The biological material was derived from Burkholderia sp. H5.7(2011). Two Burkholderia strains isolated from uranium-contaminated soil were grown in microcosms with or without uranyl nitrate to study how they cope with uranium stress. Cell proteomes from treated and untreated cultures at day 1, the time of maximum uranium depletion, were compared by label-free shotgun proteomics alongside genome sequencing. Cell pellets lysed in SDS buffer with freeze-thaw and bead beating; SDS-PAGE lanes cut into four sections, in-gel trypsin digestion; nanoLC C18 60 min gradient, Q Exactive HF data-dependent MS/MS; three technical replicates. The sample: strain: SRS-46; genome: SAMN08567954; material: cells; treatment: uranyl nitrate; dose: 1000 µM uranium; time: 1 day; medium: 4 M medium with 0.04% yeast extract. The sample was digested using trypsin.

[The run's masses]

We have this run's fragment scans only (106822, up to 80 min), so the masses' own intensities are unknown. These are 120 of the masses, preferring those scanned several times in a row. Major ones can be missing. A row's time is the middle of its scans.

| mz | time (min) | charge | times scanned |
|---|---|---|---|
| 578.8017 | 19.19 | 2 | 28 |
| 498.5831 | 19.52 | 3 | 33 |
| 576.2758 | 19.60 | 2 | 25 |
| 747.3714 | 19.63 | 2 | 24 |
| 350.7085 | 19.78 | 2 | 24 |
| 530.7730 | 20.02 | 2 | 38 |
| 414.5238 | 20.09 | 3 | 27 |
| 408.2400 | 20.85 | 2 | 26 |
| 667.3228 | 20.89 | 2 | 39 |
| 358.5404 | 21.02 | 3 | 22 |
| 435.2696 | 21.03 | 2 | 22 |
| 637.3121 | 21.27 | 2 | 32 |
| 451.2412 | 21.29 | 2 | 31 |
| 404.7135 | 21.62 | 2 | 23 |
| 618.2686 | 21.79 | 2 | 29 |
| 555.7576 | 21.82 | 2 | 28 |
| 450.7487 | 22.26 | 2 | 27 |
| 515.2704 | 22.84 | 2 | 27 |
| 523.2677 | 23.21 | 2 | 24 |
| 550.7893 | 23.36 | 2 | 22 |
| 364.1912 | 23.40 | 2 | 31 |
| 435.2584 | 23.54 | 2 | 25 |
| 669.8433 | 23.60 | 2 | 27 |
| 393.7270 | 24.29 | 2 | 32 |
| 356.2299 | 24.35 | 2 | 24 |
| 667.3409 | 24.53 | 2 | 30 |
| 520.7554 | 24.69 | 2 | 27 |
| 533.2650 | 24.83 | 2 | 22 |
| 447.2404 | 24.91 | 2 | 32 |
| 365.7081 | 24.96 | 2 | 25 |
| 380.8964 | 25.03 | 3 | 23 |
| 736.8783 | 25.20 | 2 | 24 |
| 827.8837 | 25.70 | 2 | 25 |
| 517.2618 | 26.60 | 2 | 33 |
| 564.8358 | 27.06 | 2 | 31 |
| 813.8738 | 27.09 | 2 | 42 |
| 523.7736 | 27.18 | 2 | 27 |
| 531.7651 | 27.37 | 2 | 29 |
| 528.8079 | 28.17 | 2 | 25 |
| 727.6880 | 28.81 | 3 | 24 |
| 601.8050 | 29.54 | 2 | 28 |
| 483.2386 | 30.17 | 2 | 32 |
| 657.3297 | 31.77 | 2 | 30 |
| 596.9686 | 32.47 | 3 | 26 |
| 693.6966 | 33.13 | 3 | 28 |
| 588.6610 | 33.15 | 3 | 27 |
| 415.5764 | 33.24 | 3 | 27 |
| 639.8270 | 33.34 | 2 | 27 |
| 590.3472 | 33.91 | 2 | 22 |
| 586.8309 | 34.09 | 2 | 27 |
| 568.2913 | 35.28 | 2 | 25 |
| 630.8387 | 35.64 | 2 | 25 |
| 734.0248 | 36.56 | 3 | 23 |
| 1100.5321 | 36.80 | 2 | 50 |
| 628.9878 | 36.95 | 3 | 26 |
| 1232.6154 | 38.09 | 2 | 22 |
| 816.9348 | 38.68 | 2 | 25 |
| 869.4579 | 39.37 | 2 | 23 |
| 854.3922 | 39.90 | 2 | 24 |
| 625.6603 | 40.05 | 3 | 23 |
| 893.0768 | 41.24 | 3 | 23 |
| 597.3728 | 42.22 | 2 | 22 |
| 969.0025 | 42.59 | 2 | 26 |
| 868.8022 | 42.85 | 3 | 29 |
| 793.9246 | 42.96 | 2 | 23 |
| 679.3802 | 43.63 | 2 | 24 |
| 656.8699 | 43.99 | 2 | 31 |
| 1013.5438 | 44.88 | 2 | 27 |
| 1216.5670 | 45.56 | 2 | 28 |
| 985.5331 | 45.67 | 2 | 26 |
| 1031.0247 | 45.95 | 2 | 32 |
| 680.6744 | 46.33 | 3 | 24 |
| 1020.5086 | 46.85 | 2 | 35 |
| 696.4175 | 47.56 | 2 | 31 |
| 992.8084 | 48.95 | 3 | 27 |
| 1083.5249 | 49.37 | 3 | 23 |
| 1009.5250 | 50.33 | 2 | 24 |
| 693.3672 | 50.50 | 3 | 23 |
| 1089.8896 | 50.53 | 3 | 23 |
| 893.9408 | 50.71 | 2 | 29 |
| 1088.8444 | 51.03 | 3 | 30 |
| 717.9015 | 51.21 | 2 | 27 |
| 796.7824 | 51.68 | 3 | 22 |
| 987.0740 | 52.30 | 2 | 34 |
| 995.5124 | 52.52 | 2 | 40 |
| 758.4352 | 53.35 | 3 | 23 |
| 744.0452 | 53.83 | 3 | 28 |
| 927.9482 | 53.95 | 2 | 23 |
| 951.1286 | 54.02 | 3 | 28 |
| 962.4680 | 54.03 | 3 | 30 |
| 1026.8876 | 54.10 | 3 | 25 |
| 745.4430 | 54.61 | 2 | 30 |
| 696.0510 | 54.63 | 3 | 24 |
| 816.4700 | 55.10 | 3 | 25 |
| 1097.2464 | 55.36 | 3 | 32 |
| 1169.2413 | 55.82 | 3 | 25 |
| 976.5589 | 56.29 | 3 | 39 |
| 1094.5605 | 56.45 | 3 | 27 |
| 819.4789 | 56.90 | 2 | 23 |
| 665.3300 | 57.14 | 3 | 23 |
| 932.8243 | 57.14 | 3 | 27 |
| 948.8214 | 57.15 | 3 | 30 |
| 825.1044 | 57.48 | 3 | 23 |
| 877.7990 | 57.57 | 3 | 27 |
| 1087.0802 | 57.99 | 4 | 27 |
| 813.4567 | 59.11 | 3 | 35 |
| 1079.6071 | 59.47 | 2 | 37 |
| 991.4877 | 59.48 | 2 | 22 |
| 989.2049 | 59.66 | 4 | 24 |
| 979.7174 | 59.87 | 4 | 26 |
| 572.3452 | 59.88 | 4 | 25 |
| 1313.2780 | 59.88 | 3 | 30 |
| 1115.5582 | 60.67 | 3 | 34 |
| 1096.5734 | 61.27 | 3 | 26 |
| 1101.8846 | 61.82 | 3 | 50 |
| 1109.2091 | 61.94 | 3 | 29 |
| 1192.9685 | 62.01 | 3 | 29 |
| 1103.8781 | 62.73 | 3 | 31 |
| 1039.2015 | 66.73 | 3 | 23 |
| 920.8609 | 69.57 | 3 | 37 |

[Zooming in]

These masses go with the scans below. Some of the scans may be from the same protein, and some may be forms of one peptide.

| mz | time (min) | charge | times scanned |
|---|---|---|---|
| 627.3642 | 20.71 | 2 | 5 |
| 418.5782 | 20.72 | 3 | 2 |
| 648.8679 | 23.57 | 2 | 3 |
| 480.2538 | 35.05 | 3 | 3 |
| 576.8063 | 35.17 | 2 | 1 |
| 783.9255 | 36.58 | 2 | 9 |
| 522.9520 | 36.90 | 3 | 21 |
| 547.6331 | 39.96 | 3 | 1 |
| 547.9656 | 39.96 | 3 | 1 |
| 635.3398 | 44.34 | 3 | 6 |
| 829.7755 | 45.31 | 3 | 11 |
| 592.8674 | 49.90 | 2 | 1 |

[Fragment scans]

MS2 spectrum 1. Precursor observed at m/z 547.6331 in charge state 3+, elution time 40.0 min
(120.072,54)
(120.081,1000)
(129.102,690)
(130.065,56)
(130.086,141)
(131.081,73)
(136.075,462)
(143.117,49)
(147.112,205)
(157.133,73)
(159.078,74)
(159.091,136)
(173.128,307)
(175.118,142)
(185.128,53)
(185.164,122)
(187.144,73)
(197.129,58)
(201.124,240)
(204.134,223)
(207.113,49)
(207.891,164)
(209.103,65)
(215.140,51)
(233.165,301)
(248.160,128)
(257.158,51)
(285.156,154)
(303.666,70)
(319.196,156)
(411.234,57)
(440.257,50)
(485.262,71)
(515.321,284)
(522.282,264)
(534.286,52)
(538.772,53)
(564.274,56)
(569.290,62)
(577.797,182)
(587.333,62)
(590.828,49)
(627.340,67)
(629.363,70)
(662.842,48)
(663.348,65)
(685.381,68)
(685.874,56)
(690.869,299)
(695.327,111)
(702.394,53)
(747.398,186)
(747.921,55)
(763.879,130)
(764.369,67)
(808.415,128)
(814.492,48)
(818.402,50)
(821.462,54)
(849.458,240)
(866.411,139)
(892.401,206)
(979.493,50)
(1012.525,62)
Sequences that fit:
* FIERVGFYNPVATK, 0.99
Protein: Small ribosomal subunit protein bS16 (rpsP, A0A081VCE0, Burkholderia cepacia)
Matched peaks: 147.112: y1 | 248.160: y2 | 319.196: y3 | 515.321: y5 | 629.363: y6 | 690.869: y12^2+ | 747.398: y13^2+ | 702.394: b6 | 849.458: b7 | 1012.525: b8 | 129.102: y1-18 | 130.086: y1-17 | 201.124: y4-17^2+ | 979.493: y9-17 | 233.165: a2 | 821.462: a7 | 197.129: PV internal | 120.081: imm. F | 136.075: imm. Y

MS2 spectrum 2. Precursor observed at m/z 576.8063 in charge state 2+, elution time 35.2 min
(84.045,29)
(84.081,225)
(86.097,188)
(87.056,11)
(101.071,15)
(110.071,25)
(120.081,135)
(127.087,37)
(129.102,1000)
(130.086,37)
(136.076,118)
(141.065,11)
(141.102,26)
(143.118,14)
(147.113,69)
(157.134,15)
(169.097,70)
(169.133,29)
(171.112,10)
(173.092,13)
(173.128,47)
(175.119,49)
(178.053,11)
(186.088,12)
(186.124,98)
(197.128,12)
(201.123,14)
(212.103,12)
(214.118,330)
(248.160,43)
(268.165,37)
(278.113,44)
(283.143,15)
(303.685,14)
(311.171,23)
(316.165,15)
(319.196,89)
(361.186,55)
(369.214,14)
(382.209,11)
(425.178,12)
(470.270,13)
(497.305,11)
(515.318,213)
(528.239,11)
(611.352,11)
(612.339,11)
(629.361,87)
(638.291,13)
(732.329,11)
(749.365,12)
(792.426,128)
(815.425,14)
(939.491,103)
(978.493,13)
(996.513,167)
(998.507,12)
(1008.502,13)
Against scan 1, this peptide measures about 488.28 Da lighter. Recurring here: that scan's y1, y2, y3, y5 and y6. Moved by the same mass: scan 1's b6 to 214.118 (b2 here), b7 to 361.186 (b3 here).
Sequences that fit:
* [+57.0215]-VGFYNPVATK, 0.90
Protein: Small ribosomal subunit protein bS16 (rpsP, A0A081VCE0, Burkholderia cepacia)
Matched peaks: 147.113: y1 | 248.160: y2 | 319.196: y3 | 515.318: y5 | 629.361: y6 | 792.426: y7 | 939.491: y8 | 996.513: y9 | 214.118: b2 | 361.186: b3 | 638.291: b5 | 130.086: y1-17 | 497.305: y5-18 | 611.352: y6-18 | 612.339: y6-17 | 129.102: a1 | 186.124: a2 | 143.118: VA-28 internal | 169.133: PV-28 internal | 171.112: VA internal | 173.092: AT internal | 197.128: PV internal | 212.103: NP internal | 268.165: PVA internal | 278.113: YN internal | 311.171: NPV internal | 369.214: PVAT internal | 382.209: NPVA internal | 425.178: FYN internal | 84.081: imm. K-17 | 87.056: imm. N | 120.081: imm. F | 136.076: imm. Y

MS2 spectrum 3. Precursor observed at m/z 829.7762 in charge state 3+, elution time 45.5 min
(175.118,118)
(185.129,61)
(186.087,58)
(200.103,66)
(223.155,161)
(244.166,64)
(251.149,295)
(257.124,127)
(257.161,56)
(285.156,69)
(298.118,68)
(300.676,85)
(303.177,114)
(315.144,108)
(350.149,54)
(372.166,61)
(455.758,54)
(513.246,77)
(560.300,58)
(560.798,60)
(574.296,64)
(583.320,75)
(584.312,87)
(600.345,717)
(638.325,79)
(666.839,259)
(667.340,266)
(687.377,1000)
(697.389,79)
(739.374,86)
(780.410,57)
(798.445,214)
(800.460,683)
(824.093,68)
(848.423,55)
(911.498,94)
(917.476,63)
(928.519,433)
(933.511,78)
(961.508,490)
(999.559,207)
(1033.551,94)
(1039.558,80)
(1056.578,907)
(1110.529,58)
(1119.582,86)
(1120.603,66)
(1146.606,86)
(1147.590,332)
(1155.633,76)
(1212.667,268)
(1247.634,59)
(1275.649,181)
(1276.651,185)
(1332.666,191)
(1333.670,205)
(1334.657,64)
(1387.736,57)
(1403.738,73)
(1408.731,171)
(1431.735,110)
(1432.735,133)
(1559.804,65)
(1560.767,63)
Sequences that fit:
* IAQDRLTYWQGVGAQLSPTVQR, 0.99
Protein: Small ribosomal subunit protein bS16 (rpsP, A0A081VCE0, Burkholderia cepacia)
Matched peaks: 175.118: y1 | 303.177: y2 | 600.345: y5 | 300.676: y5^2+ | 687.377: y6 | 800.460: y7 | 928.519: y8 | 999.559: y9 | 1056.578: y10 | 1212.667: y12 | 185.129: b2 | 584.312: b5 | 798.445: b7 | 961.508: b8 | 1147.590: b9 | 574.296: b9^2+ | 1275.649: b10 | 638.325: b10^2+ | 1332.666: b11 | 666.839: b11^2+ | 1431.735: b12 | 1559.804: b14 | 583.320: y5-17 | 911.498: y8-17 | 455.758: y8-18^2+ | 1039.558: y10-17 | 933.511: a8 | 1403.738: a12 | 824.093: precursor-17^3+ | 186.087: QG internal | 200.103: AQ internal | 257.124: GAQ internal | 285.156: QGV internal | 315.144: WQ internal | 350.149: YW internal | 372.166: WQG internal | 667.340: b11^2+ M+1 | 1276.651: b10 M+1 | 1333.670: b11 M+1 | 1432.735: b12 M+1

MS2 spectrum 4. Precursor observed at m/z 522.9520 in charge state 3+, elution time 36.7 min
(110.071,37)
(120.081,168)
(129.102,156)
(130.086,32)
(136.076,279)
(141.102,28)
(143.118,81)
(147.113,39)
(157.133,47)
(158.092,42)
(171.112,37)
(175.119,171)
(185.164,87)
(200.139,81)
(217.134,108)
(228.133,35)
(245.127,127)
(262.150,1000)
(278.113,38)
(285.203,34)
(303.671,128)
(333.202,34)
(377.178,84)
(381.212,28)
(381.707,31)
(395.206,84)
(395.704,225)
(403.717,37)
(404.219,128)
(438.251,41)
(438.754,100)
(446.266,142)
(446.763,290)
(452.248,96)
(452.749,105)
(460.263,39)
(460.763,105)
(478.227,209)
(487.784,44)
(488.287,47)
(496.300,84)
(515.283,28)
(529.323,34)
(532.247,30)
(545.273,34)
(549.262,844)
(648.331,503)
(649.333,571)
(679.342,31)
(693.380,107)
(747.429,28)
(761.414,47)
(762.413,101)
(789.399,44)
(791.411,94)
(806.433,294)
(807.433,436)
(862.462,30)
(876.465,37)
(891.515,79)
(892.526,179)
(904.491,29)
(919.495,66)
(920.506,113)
Sequences that fit:
* KRPFYNIVATDSR, 0.99
Protein: Small ribosomal subunit protein bS16 (rpsP, A0A081VCE0, Burkholderia cepacia)
Matched peaks: 175.119: y1 | 262.150: y2 | 377.178: y3 | 478.227: y4 | 549.262: y5 | 648.331: y6 | 761.414: y7 | 381.212: y7^2+ | 285.203: b2 | 529.323: b4 | 806.433: b6 | 403.717: b6^2+ | 460.263: b7^2+ | 158.092: y1-17 | 245.127: y2-17 | 789.399: b6-17 | 395.206: b6-17^2+ | 143.118: VA-28 internal | 171.112: VA internal | 200.139: NI-28 internal | 228.133: NI internal | 278.113: YN internal | 120.081: imm. F | 136.076: imm. Y

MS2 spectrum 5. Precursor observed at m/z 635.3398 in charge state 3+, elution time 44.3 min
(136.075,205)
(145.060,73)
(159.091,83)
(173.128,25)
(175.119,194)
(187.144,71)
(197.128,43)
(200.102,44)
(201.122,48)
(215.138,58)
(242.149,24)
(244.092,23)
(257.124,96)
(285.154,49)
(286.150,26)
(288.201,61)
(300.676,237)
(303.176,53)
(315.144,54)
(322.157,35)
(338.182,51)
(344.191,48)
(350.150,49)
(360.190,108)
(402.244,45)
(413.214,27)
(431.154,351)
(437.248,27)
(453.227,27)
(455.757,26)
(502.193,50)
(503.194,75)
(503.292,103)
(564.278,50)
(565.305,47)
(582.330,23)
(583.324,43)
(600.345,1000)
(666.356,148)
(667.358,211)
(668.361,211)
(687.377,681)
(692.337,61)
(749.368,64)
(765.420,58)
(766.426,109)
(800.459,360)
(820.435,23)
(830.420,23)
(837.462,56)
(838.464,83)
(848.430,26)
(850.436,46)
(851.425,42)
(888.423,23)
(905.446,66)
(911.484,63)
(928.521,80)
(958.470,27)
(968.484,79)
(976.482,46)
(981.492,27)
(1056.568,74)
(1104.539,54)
Relative to scan 3, this peptide measures about 583.31 Da lighter. Shared peaks include that scan's y1, y2, y5, y5^2+, y6, y7, y8 and y10. Shifted by that mass: scan 3's b7 to 215.138 (b2 here), b9 to 564.278 (b4 here), b10 to 692.337 (b5 here), b12 to 848.430 (b7 here), b14 to 976.482 (b9 here).
Sequences that fit:
* LTYWQGVGAQLSPTVQR, 0.99
Protein: Small ribosomal subunit protein bS16 (rpsP, A0A081VCE0, Burkholderia cepacia)
Matched peaks: 175.119: y1 | 303.176: y2 | 402.244: y3 | 503.292: y4 | 600.345: y5 | 300.676: y5^2+ | 687.377: y6 | 344.191: y6^2+ | 800.459: y7 | 928.521: y8 | 1056.568: y10 | 215.138: b2 | 564.278: b4 | 692.337: b5 | 848.430: b7 | 905.446: b8 | 976.482: b9 | 1104.539: b10 | 286.150: y2-17 | 582.330: y5-18 | 583.324: y5-17 | 911.484: y8-17 | 455.757: y8-18^2+ | 197.128: b2-18 | 360.190: b3-18 | 830.420: b7-18 | 888.423: b8-17 | 958.470: b9-18 | 187.144: a2 | 820.435: a7 | 173.128: LS-28 internal | 200.102: AQ internal | 201.122: LS internal | 242.149: QL internal | 257.124: GAQ internal | 285.154: QGV internal | 315.144: WQ internal | 350.150: YW internal | 136.075: imm. Y | 159.091: imm. W

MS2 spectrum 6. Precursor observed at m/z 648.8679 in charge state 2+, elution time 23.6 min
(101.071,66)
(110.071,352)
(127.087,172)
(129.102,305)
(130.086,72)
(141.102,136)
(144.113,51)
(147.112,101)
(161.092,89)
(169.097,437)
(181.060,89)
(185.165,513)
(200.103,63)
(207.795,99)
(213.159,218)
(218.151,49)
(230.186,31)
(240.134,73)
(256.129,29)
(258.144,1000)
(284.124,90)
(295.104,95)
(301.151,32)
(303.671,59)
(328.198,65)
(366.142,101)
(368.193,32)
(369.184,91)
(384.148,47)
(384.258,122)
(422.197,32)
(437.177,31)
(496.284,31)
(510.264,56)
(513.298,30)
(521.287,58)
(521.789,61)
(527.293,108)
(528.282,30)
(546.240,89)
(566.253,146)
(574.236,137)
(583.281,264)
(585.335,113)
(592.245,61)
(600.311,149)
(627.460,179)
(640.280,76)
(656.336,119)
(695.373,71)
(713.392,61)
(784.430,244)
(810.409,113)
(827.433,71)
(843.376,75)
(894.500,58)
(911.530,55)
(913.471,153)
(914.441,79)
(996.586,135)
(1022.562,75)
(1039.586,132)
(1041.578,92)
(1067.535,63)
Sequences that fit:
* LVK[+43.0058]EAQKAQPAA, 0.90
Protein: Small ribosomal subunit protein bS16 (rpsP, A0A081VCE0, Burkholderia cepacia)
Matched peaks: 161.092: y2 | 258.144: y3 | 585.335: y6 | 713.392: y7 | 784.430: y8 | 913.471: y9 | 213.159: b2 | 384.258: b3 | 513.298: b4 | 911.530: b8 | 1039.586: b9 | 240.134: y3-18 | 368.193: y4-18 | 1067.535: y10-17 | 695.373: b6-17 | 894.500: b8-17 | 1022.562: b9-17 | 185.165: a2 | 328.198: AQK internal | 101.071: imm. Q

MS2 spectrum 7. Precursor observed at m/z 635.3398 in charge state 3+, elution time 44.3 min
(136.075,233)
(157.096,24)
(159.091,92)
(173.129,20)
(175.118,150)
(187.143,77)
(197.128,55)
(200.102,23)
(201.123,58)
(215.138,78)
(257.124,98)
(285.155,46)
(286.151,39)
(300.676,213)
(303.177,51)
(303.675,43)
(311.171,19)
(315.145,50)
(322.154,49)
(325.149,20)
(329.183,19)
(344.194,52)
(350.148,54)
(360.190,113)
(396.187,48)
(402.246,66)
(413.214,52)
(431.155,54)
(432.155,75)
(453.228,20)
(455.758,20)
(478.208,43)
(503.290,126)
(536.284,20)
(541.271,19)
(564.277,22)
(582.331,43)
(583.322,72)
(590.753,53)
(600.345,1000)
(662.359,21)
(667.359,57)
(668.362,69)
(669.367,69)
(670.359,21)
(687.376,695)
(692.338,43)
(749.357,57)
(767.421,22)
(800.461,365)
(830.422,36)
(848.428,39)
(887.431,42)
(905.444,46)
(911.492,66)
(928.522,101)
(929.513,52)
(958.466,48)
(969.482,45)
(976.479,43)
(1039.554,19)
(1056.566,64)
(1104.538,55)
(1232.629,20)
The same precursor as scan 5 and at about the same time. The peaks in common include scan 5's y4, y5, y5^2+, y6, y6^2+, y7, y8 and y10.
Sequences that fit:
* LTYWQGVGAQLSPTVQR, 0.99
Protein: Small ribosomal subunit protein bS16 (rpsP, A0A081VCE0, Burkholderia cepacia)
Matched peaks: 175.118: y1 | 303.177: y2 | 402.246: y3 | 503.290: y4 | 600.345: y5 | 300.676: y5^2+ | 687.376: y6 | 344.194: y6^2+ | 800.461: y7 | 928.522: y8 | 1056.566: y10 | 215.138: b2 | 564.277: b4 | 692.338: b5 | 749.357: b6 | 848.428: b7 | 905.444: b8 | 976.479: b9 | 1104.538: b10 | 286.151: y2-17 | 582.331: y5-18 | 583.322: y5-17 | 669.367: y6-18 | 670.359: y6-17 | 911.492: y8-17 | 455.758: y8-18^2+ | 1039.554: y10-17 | 662.359: y13-17^2+ | 197.128: b2-18 | 360.190: b3-18 | 830.422: b7-18 | 887.431: b8-18 | 958.466: b9-18 | 187.143: a2 | 536.284: a4 | 157.096: GV internal | 173.129: LS-28 internal | 200.102: AQ internal | 201.123: LS internal | 257.124: GAQ internal | 285.155: QGV internal | 311.171: QLS-18 internal | 315.145: WQ internal | 322.154: YW-28 internal | 329.183: QLS internal | 350.148: YW internal | 478.208: YWQ internal | 136.075: imm. Y | 159.091: imm. W

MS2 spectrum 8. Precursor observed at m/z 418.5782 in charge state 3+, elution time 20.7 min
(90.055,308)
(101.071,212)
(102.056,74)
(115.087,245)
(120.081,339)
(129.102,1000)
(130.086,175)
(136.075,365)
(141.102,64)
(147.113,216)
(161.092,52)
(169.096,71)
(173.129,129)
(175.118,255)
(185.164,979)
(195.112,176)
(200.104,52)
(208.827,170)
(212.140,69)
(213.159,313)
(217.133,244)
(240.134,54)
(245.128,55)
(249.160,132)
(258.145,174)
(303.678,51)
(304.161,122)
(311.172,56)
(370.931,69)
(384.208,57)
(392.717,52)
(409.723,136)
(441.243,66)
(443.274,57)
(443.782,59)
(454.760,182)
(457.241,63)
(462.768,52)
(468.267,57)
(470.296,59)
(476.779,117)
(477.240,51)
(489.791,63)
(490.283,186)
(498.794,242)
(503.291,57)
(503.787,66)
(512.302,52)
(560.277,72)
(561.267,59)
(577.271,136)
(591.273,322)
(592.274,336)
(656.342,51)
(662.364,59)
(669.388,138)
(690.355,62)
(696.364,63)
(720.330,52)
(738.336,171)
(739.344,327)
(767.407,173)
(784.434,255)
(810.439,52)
Against scan 6, this peptide measures about 43.01 Da lighter. The peaks in common include that scan's b2, y2, y3 and y8. Moved by the same mass: scan 6's b4 to 470.296.
Sequences that fit:
* LVKEAQKAQPAA, 0.99
Protein: Small ribosomal subunit protein bS16 (rpsP, A0A081VCE0, Burkholderia cepacia)
Matched peaks: 90.055: y1 | 161.092: y2 | 258.145: y3 | 457.241: y5 | 784.434: y8 | 392.717: y8^2+ | 213.159: b2 | 470.296: b4 | 669.388: b6 | 498.794: b9^2+ | 240.134: y3-18 | 696.364: y7-17 | 767.407: y8-17 | 384.208: y8-17^2+ | 489.791: b9-18^2+ | 490.283: b9-17^2+ | 185.164: a2 | 101.071: imm. Q | 102.056: imm. E

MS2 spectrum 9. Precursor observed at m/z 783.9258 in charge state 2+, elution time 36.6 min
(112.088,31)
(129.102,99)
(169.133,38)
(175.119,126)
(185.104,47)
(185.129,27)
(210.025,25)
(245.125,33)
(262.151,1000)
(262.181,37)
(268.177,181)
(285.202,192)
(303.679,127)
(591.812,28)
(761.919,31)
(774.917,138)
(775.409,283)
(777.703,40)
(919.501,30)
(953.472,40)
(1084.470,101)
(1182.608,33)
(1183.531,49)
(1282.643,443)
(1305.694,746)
Same neutral mass as scan 4, in a different charge state and at about the same time. Shared peaks include that scan's b2, y1 and y2.
Sequences that fit:
* KRPFYNIVATDSR, 0.90
Protein: Small ribosomal subunit protein bS16 (rpsP, A0A081VCE0, Burkholderia cepacia)
Matched peaks: 175.119: y1 | 262.151: y2 | 1282.643: y11 | 285.202: b2 | 1305.694: b11 | 245.125: y2-17 | 268.177: b2-17 | 774.917: precursor-18^2+ | 775.409: precursor-17^2+ | 112.088: imm. R-17

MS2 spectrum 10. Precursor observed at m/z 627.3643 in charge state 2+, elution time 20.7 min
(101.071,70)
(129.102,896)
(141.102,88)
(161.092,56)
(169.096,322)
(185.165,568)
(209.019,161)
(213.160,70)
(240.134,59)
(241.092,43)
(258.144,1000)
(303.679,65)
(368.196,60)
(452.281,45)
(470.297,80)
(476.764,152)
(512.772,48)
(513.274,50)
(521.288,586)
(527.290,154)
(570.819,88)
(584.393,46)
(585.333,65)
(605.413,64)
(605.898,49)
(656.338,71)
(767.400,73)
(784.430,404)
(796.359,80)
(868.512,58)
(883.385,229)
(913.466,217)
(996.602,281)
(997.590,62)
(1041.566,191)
The same neutral mass as scan 8, in a different charge state and at about the same time. Shared peaks include that scan's b2, b4, y2, y3 and y8.
Sequences that fit:
* LVKEAQKAQPAA, 0.99
Protein: Small ribosomal subunit protein bS16 (rpsP, A0A081VCE0, Burkholderia cepacia)
Matched peaks: 161.092: y2 | 258.144: y3 | 585.333: y6 | 784.430: y8 | 913.466: y9 | 1041.566: y10 | 521.288: y10^2+ | 570.819: y11^2+ | 213.160: b2 | 470.297: b4 | 240.134: y3-18 | 767.400: y8-17 | 512.772: y10-17^2+ | 452.281: b4-18 | 185.165: a2 | 141.102: PA-28 internal | 169.096: PA internal | 101.071: imm. Q | 513.274: y10-17^2+ M+1

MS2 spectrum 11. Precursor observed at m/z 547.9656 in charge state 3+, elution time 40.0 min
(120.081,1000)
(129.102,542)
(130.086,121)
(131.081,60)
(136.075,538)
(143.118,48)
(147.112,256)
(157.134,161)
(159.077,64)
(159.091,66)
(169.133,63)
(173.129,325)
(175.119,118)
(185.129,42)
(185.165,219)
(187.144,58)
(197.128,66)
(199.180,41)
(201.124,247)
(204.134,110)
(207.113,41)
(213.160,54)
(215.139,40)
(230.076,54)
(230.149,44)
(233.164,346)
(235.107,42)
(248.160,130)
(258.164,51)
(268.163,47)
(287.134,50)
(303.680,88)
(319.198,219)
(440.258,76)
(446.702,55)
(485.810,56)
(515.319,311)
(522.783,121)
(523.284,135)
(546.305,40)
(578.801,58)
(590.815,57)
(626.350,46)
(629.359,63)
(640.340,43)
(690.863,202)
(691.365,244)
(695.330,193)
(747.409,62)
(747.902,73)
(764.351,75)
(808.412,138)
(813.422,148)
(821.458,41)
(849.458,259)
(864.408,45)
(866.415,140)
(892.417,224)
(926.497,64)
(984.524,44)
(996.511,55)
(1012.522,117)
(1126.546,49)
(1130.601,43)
Sequences that fit:
* FIERVGFYNPVATK via the M+1 peak, 0.99
Protein: Small ribosomal subunit protein bS16 (rpsP, A0A081VCE0, Burkholderia cepacia)
Matched peaks: 147.112: y1 | 248.160: y2 | 319.198: y3 | 515.319: y5 | 258.164: y5^2+ | 629.359: y6 | 996.511: y9 | 626.350: y11^2+ | 690.863: y12^2+ | 747.409: y13^2+ | 546.305: b4 | 849.458: b7 | 1012.522: b8 | 129.102: y1-18 | 130.086: y1-17 | 230.149: y2-18 | 201.124: y4-17^2+ | 233.164: a2 | 984.524: a8 | 169.133: PV-28 internal | 197.128: PV internal | 268.163: PVA internal | 120.081: imm. F | 136.075: imm. Y | 691.365: y12^2+ M+1

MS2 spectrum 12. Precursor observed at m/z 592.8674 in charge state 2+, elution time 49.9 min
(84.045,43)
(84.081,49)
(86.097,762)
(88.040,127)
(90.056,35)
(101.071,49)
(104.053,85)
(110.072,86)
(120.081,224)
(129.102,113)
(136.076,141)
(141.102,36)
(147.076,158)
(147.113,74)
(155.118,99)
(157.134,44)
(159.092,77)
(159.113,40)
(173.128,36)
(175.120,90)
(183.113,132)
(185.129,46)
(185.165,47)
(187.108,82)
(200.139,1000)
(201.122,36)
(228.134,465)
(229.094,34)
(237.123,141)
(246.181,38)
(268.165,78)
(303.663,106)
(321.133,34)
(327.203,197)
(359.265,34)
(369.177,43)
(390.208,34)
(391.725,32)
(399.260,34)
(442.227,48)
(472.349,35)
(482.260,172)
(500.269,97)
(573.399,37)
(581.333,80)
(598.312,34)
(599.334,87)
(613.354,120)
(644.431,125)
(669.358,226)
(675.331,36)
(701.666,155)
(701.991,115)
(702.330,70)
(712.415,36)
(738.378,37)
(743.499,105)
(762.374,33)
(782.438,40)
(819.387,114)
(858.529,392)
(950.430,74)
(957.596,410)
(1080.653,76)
Sequences that fit:
* NLVDVATLIVK, 0.99
Protein: L-aspartate oxidase (DPR02_03045, A0AAQ0FI22, Burkholderia cepacia)
Matched peaks: 147.113: y1 | 246.181: y2 | 359.265: y3 | 472.349: y4 | 573.399: y5 | 644.431: y6 | 743.499: y7 | 858.529: y8 | 957.596: y9 | 228.134: b2 | 327.203: b3 | 442.227: b4 | 129.102: y1-18 | 200.139: a2 | 399.260: ATLI internal | 84.081: imm. K-17 | 86.097: imm. L/I | 88.040: imm. D

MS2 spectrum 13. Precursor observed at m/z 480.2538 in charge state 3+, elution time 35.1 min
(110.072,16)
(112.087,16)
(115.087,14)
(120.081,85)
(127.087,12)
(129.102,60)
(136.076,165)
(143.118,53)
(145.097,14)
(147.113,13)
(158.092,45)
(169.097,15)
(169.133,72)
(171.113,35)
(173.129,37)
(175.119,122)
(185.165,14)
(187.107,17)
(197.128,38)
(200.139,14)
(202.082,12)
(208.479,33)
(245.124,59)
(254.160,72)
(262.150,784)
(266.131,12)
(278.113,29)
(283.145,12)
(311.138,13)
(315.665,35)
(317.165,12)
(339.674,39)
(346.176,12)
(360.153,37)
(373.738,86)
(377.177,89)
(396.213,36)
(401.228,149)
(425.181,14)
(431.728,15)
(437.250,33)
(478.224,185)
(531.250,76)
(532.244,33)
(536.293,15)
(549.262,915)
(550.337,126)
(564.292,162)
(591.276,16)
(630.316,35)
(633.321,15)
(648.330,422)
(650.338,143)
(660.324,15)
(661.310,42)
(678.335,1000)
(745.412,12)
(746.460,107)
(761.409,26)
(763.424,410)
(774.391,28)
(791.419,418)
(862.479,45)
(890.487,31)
Compared with scan 4, this peptide measures about 128.09 Da lighter. Shared peaks include that scan's y1, y2, y3, y4, y5, y6 and y7. Shifted by that mass, divided by the ion's charge: scan 4's b4 to 401.228 (b3 here), b6 to 678.335 (b5 here), b6^2+ to 339.674 (b5^2+ here), b7^2+ to 396.213 (b6^2+ here).
Sequences that fit:
* RPFYNIVATDSR, 0.99
Protein: Small ribosomal subunit protein bS16 (rpsP, A0A081VCE0, Burkholderia cepacia)
Matched peaks: 175.119: y1 | 262.150: y2 | 377.177: y3 | 478.224: y4 | 549.262: y5 | 648.330: y6 | 761.409: y7 | 254.160: b2 | 401.228: b3 | 564.292: b4 | 678.335: b5 | 339.674: b5^2+ | 791.419: b6 | 396.213: b6^2+ | 890.487: b7 | 158.092: y1-17 | 245.124: y2-17 | 360.153: y3-17 | 531.250: y5-18 | 266.131: y5-18^2+ | 630.316: y6-18 | 315.665: y6-18^2+ | 660.324: b5-18 | 661.310: b5-17 | 774.391: b6-17 | 650.338: a5 | 763.424: a6 | 143.118: VA-28 internal | 171.113: VA internal | 278.113: YN internal | 283.145: FY-28 internal | 311.138: FY internal | 425.181: FYN internal | 112.087: imm. R-17 | 120.081: imm. F | 136.076: imm. Y

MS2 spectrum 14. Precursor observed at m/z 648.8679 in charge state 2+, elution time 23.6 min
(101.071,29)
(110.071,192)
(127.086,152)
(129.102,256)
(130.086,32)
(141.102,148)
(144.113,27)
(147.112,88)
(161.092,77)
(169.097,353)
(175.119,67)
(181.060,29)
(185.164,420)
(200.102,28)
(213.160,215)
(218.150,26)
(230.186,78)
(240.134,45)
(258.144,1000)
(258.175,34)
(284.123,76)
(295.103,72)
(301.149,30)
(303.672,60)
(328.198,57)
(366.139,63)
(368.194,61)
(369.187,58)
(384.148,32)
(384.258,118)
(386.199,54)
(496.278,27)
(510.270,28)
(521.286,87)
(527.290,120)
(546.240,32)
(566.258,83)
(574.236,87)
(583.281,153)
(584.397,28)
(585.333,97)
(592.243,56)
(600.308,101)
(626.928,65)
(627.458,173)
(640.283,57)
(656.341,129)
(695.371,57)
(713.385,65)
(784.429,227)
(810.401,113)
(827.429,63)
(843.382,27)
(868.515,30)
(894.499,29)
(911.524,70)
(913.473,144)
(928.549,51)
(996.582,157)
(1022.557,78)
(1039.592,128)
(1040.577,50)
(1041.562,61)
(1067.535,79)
Same precursor as scan 6 and at about the same time. Shared peaks include scan 6's b8, b9, y2, y3, y6, y7, y8 and y9.
Sequences that fit:
* LVK[+43.0058]EAQKAQPAA, 0.85
Protein: Small ribosomal subunit protein bS16 (rpsP, A0A081VCE0, Burkholderia cepacia)
Matched peaks: 161.092: y2 | 258.144: y3 | 386.199: y4 | 585.333: y6 | 713.385: y7 | 784.429: y8 | 913.473: y9 | 213.160: b2 | 384.258: b3 | 911.524: b8 | 1039.592: b9 | 240.134: y3-18 | 368.194: y4-18 | 1067.535: y10-17 | 496.278: b4-17 | 695.371: b6-17 | 894.499: b8-17 | 1022.557: b9-17 | 185.164: a2 | 141.102: PA-28 internal | 169.097: PA internal | 200.102: AQ internal | 301.149: K[+43.0058]E internal | 328.198: AQK internal | 101.071: imm. Q

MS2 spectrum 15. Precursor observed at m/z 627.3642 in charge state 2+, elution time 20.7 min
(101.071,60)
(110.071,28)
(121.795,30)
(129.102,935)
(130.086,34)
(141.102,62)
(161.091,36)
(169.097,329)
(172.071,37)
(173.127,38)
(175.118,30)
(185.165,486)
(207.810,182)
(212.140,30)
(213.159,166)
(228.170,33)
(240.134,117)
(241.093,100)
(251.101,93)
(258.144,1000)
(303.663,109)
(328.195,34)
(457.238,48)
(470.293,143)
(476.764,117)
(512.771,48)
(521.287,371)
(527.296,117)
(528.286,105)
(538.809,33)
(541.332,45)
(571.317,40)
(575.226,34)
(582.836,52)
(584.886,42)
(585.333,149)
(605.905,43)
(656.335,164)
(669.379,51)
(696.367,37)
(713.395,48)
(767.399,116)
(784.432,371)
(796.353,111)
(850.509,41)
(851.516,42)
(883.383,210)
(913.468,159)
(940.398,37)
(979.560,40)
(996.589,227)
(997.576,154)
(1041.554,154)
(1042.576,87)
Same precursor as scan 10 and at about the same time. The peaks in common include scan 10's b4, y2, y3, y6, y8, y9, y10 and y10^2+.
Sequences that fit:
* LVKEAQKAQPAA, 0.99
Protein: Small ribosomal subunit protein bS16 (rpsP, A0A081VCE0, Burkholderia cepacia)
Matched peaks: 161.091: y2 | 258.144: y3 | 457.238: y5 | 585.333: y6 | 713.395: y7 | 784.432: y8 | 913.468: y9 | 1041.554: y10 | 521.287: y10^2+ | 213.159: b2 | 470.293: b4 | 541.332: b5 | 996.589: b9 | 582.836: b11^2+ | 240.134: y3-18 | 696.367: y7-17 | 767.399: y8-17 | 512.771: y10-17^2+ | 850.509: b8-18 | 979.560: b9-17 | 538.809: b10-17^2+ | 185.165: a2 | 141.102: PA-28 internal | 169.097: PA internal | 228.170: VK internal | 328.195: AQK internal | 101.071: imm. Q | 851.516: b8-18 M+1

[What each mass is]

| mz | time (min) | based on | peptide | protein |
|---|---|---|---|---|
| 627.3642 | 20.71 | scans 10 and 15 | LVKEAQKAQPAA | rpsP |
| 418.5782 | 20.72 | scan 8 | LVKEAQKAQPAA | rpsP |
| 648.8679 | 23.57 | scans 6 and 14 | LVK[+43.0058]EAQKAQPAA | rpsP |
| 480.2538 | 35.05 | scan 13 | RPFYNIVATDSR | rpsP |
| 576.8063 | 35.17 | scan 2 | [+57.0215]-VGFYNPVATK | rpsP |
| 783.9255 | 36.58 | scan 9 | KRPFYNIVATDSR | rpsP |
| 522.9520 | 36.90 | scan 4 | KRPFYNIVATDSR | rpsP |
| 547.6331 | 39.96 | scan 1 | FIERVGFYNPVATK | rpsP |
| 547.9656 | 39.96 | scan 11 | FIERVGFYNPVATK via the M+1 peak | rpsP |
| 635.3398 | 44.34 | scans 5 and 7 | LTYWQGVGAQLSPTVQR | rpsP |
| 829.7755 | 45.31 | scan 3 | IAQDRLTYWQGVGAQLSPTVQR | rpsP |
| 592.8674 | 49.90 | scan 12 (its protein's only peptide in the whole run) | NLVDVATLIVK | L-aspartate oxidase (A0AAQ0FI22) (rests on one peptide) |

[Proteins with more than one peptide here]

- Scans 1, 2, 3, 4, 5, 6, 7, 8, 9, 10, 11, 13, 14 and 15: 7 peptides of Small ribosomal subunit protein bS16 (rpsP, A0A081VCE0, Burkholderia cepacia). These scans cover residues 13-25, 32-45 and 51-84 of its 84 residues.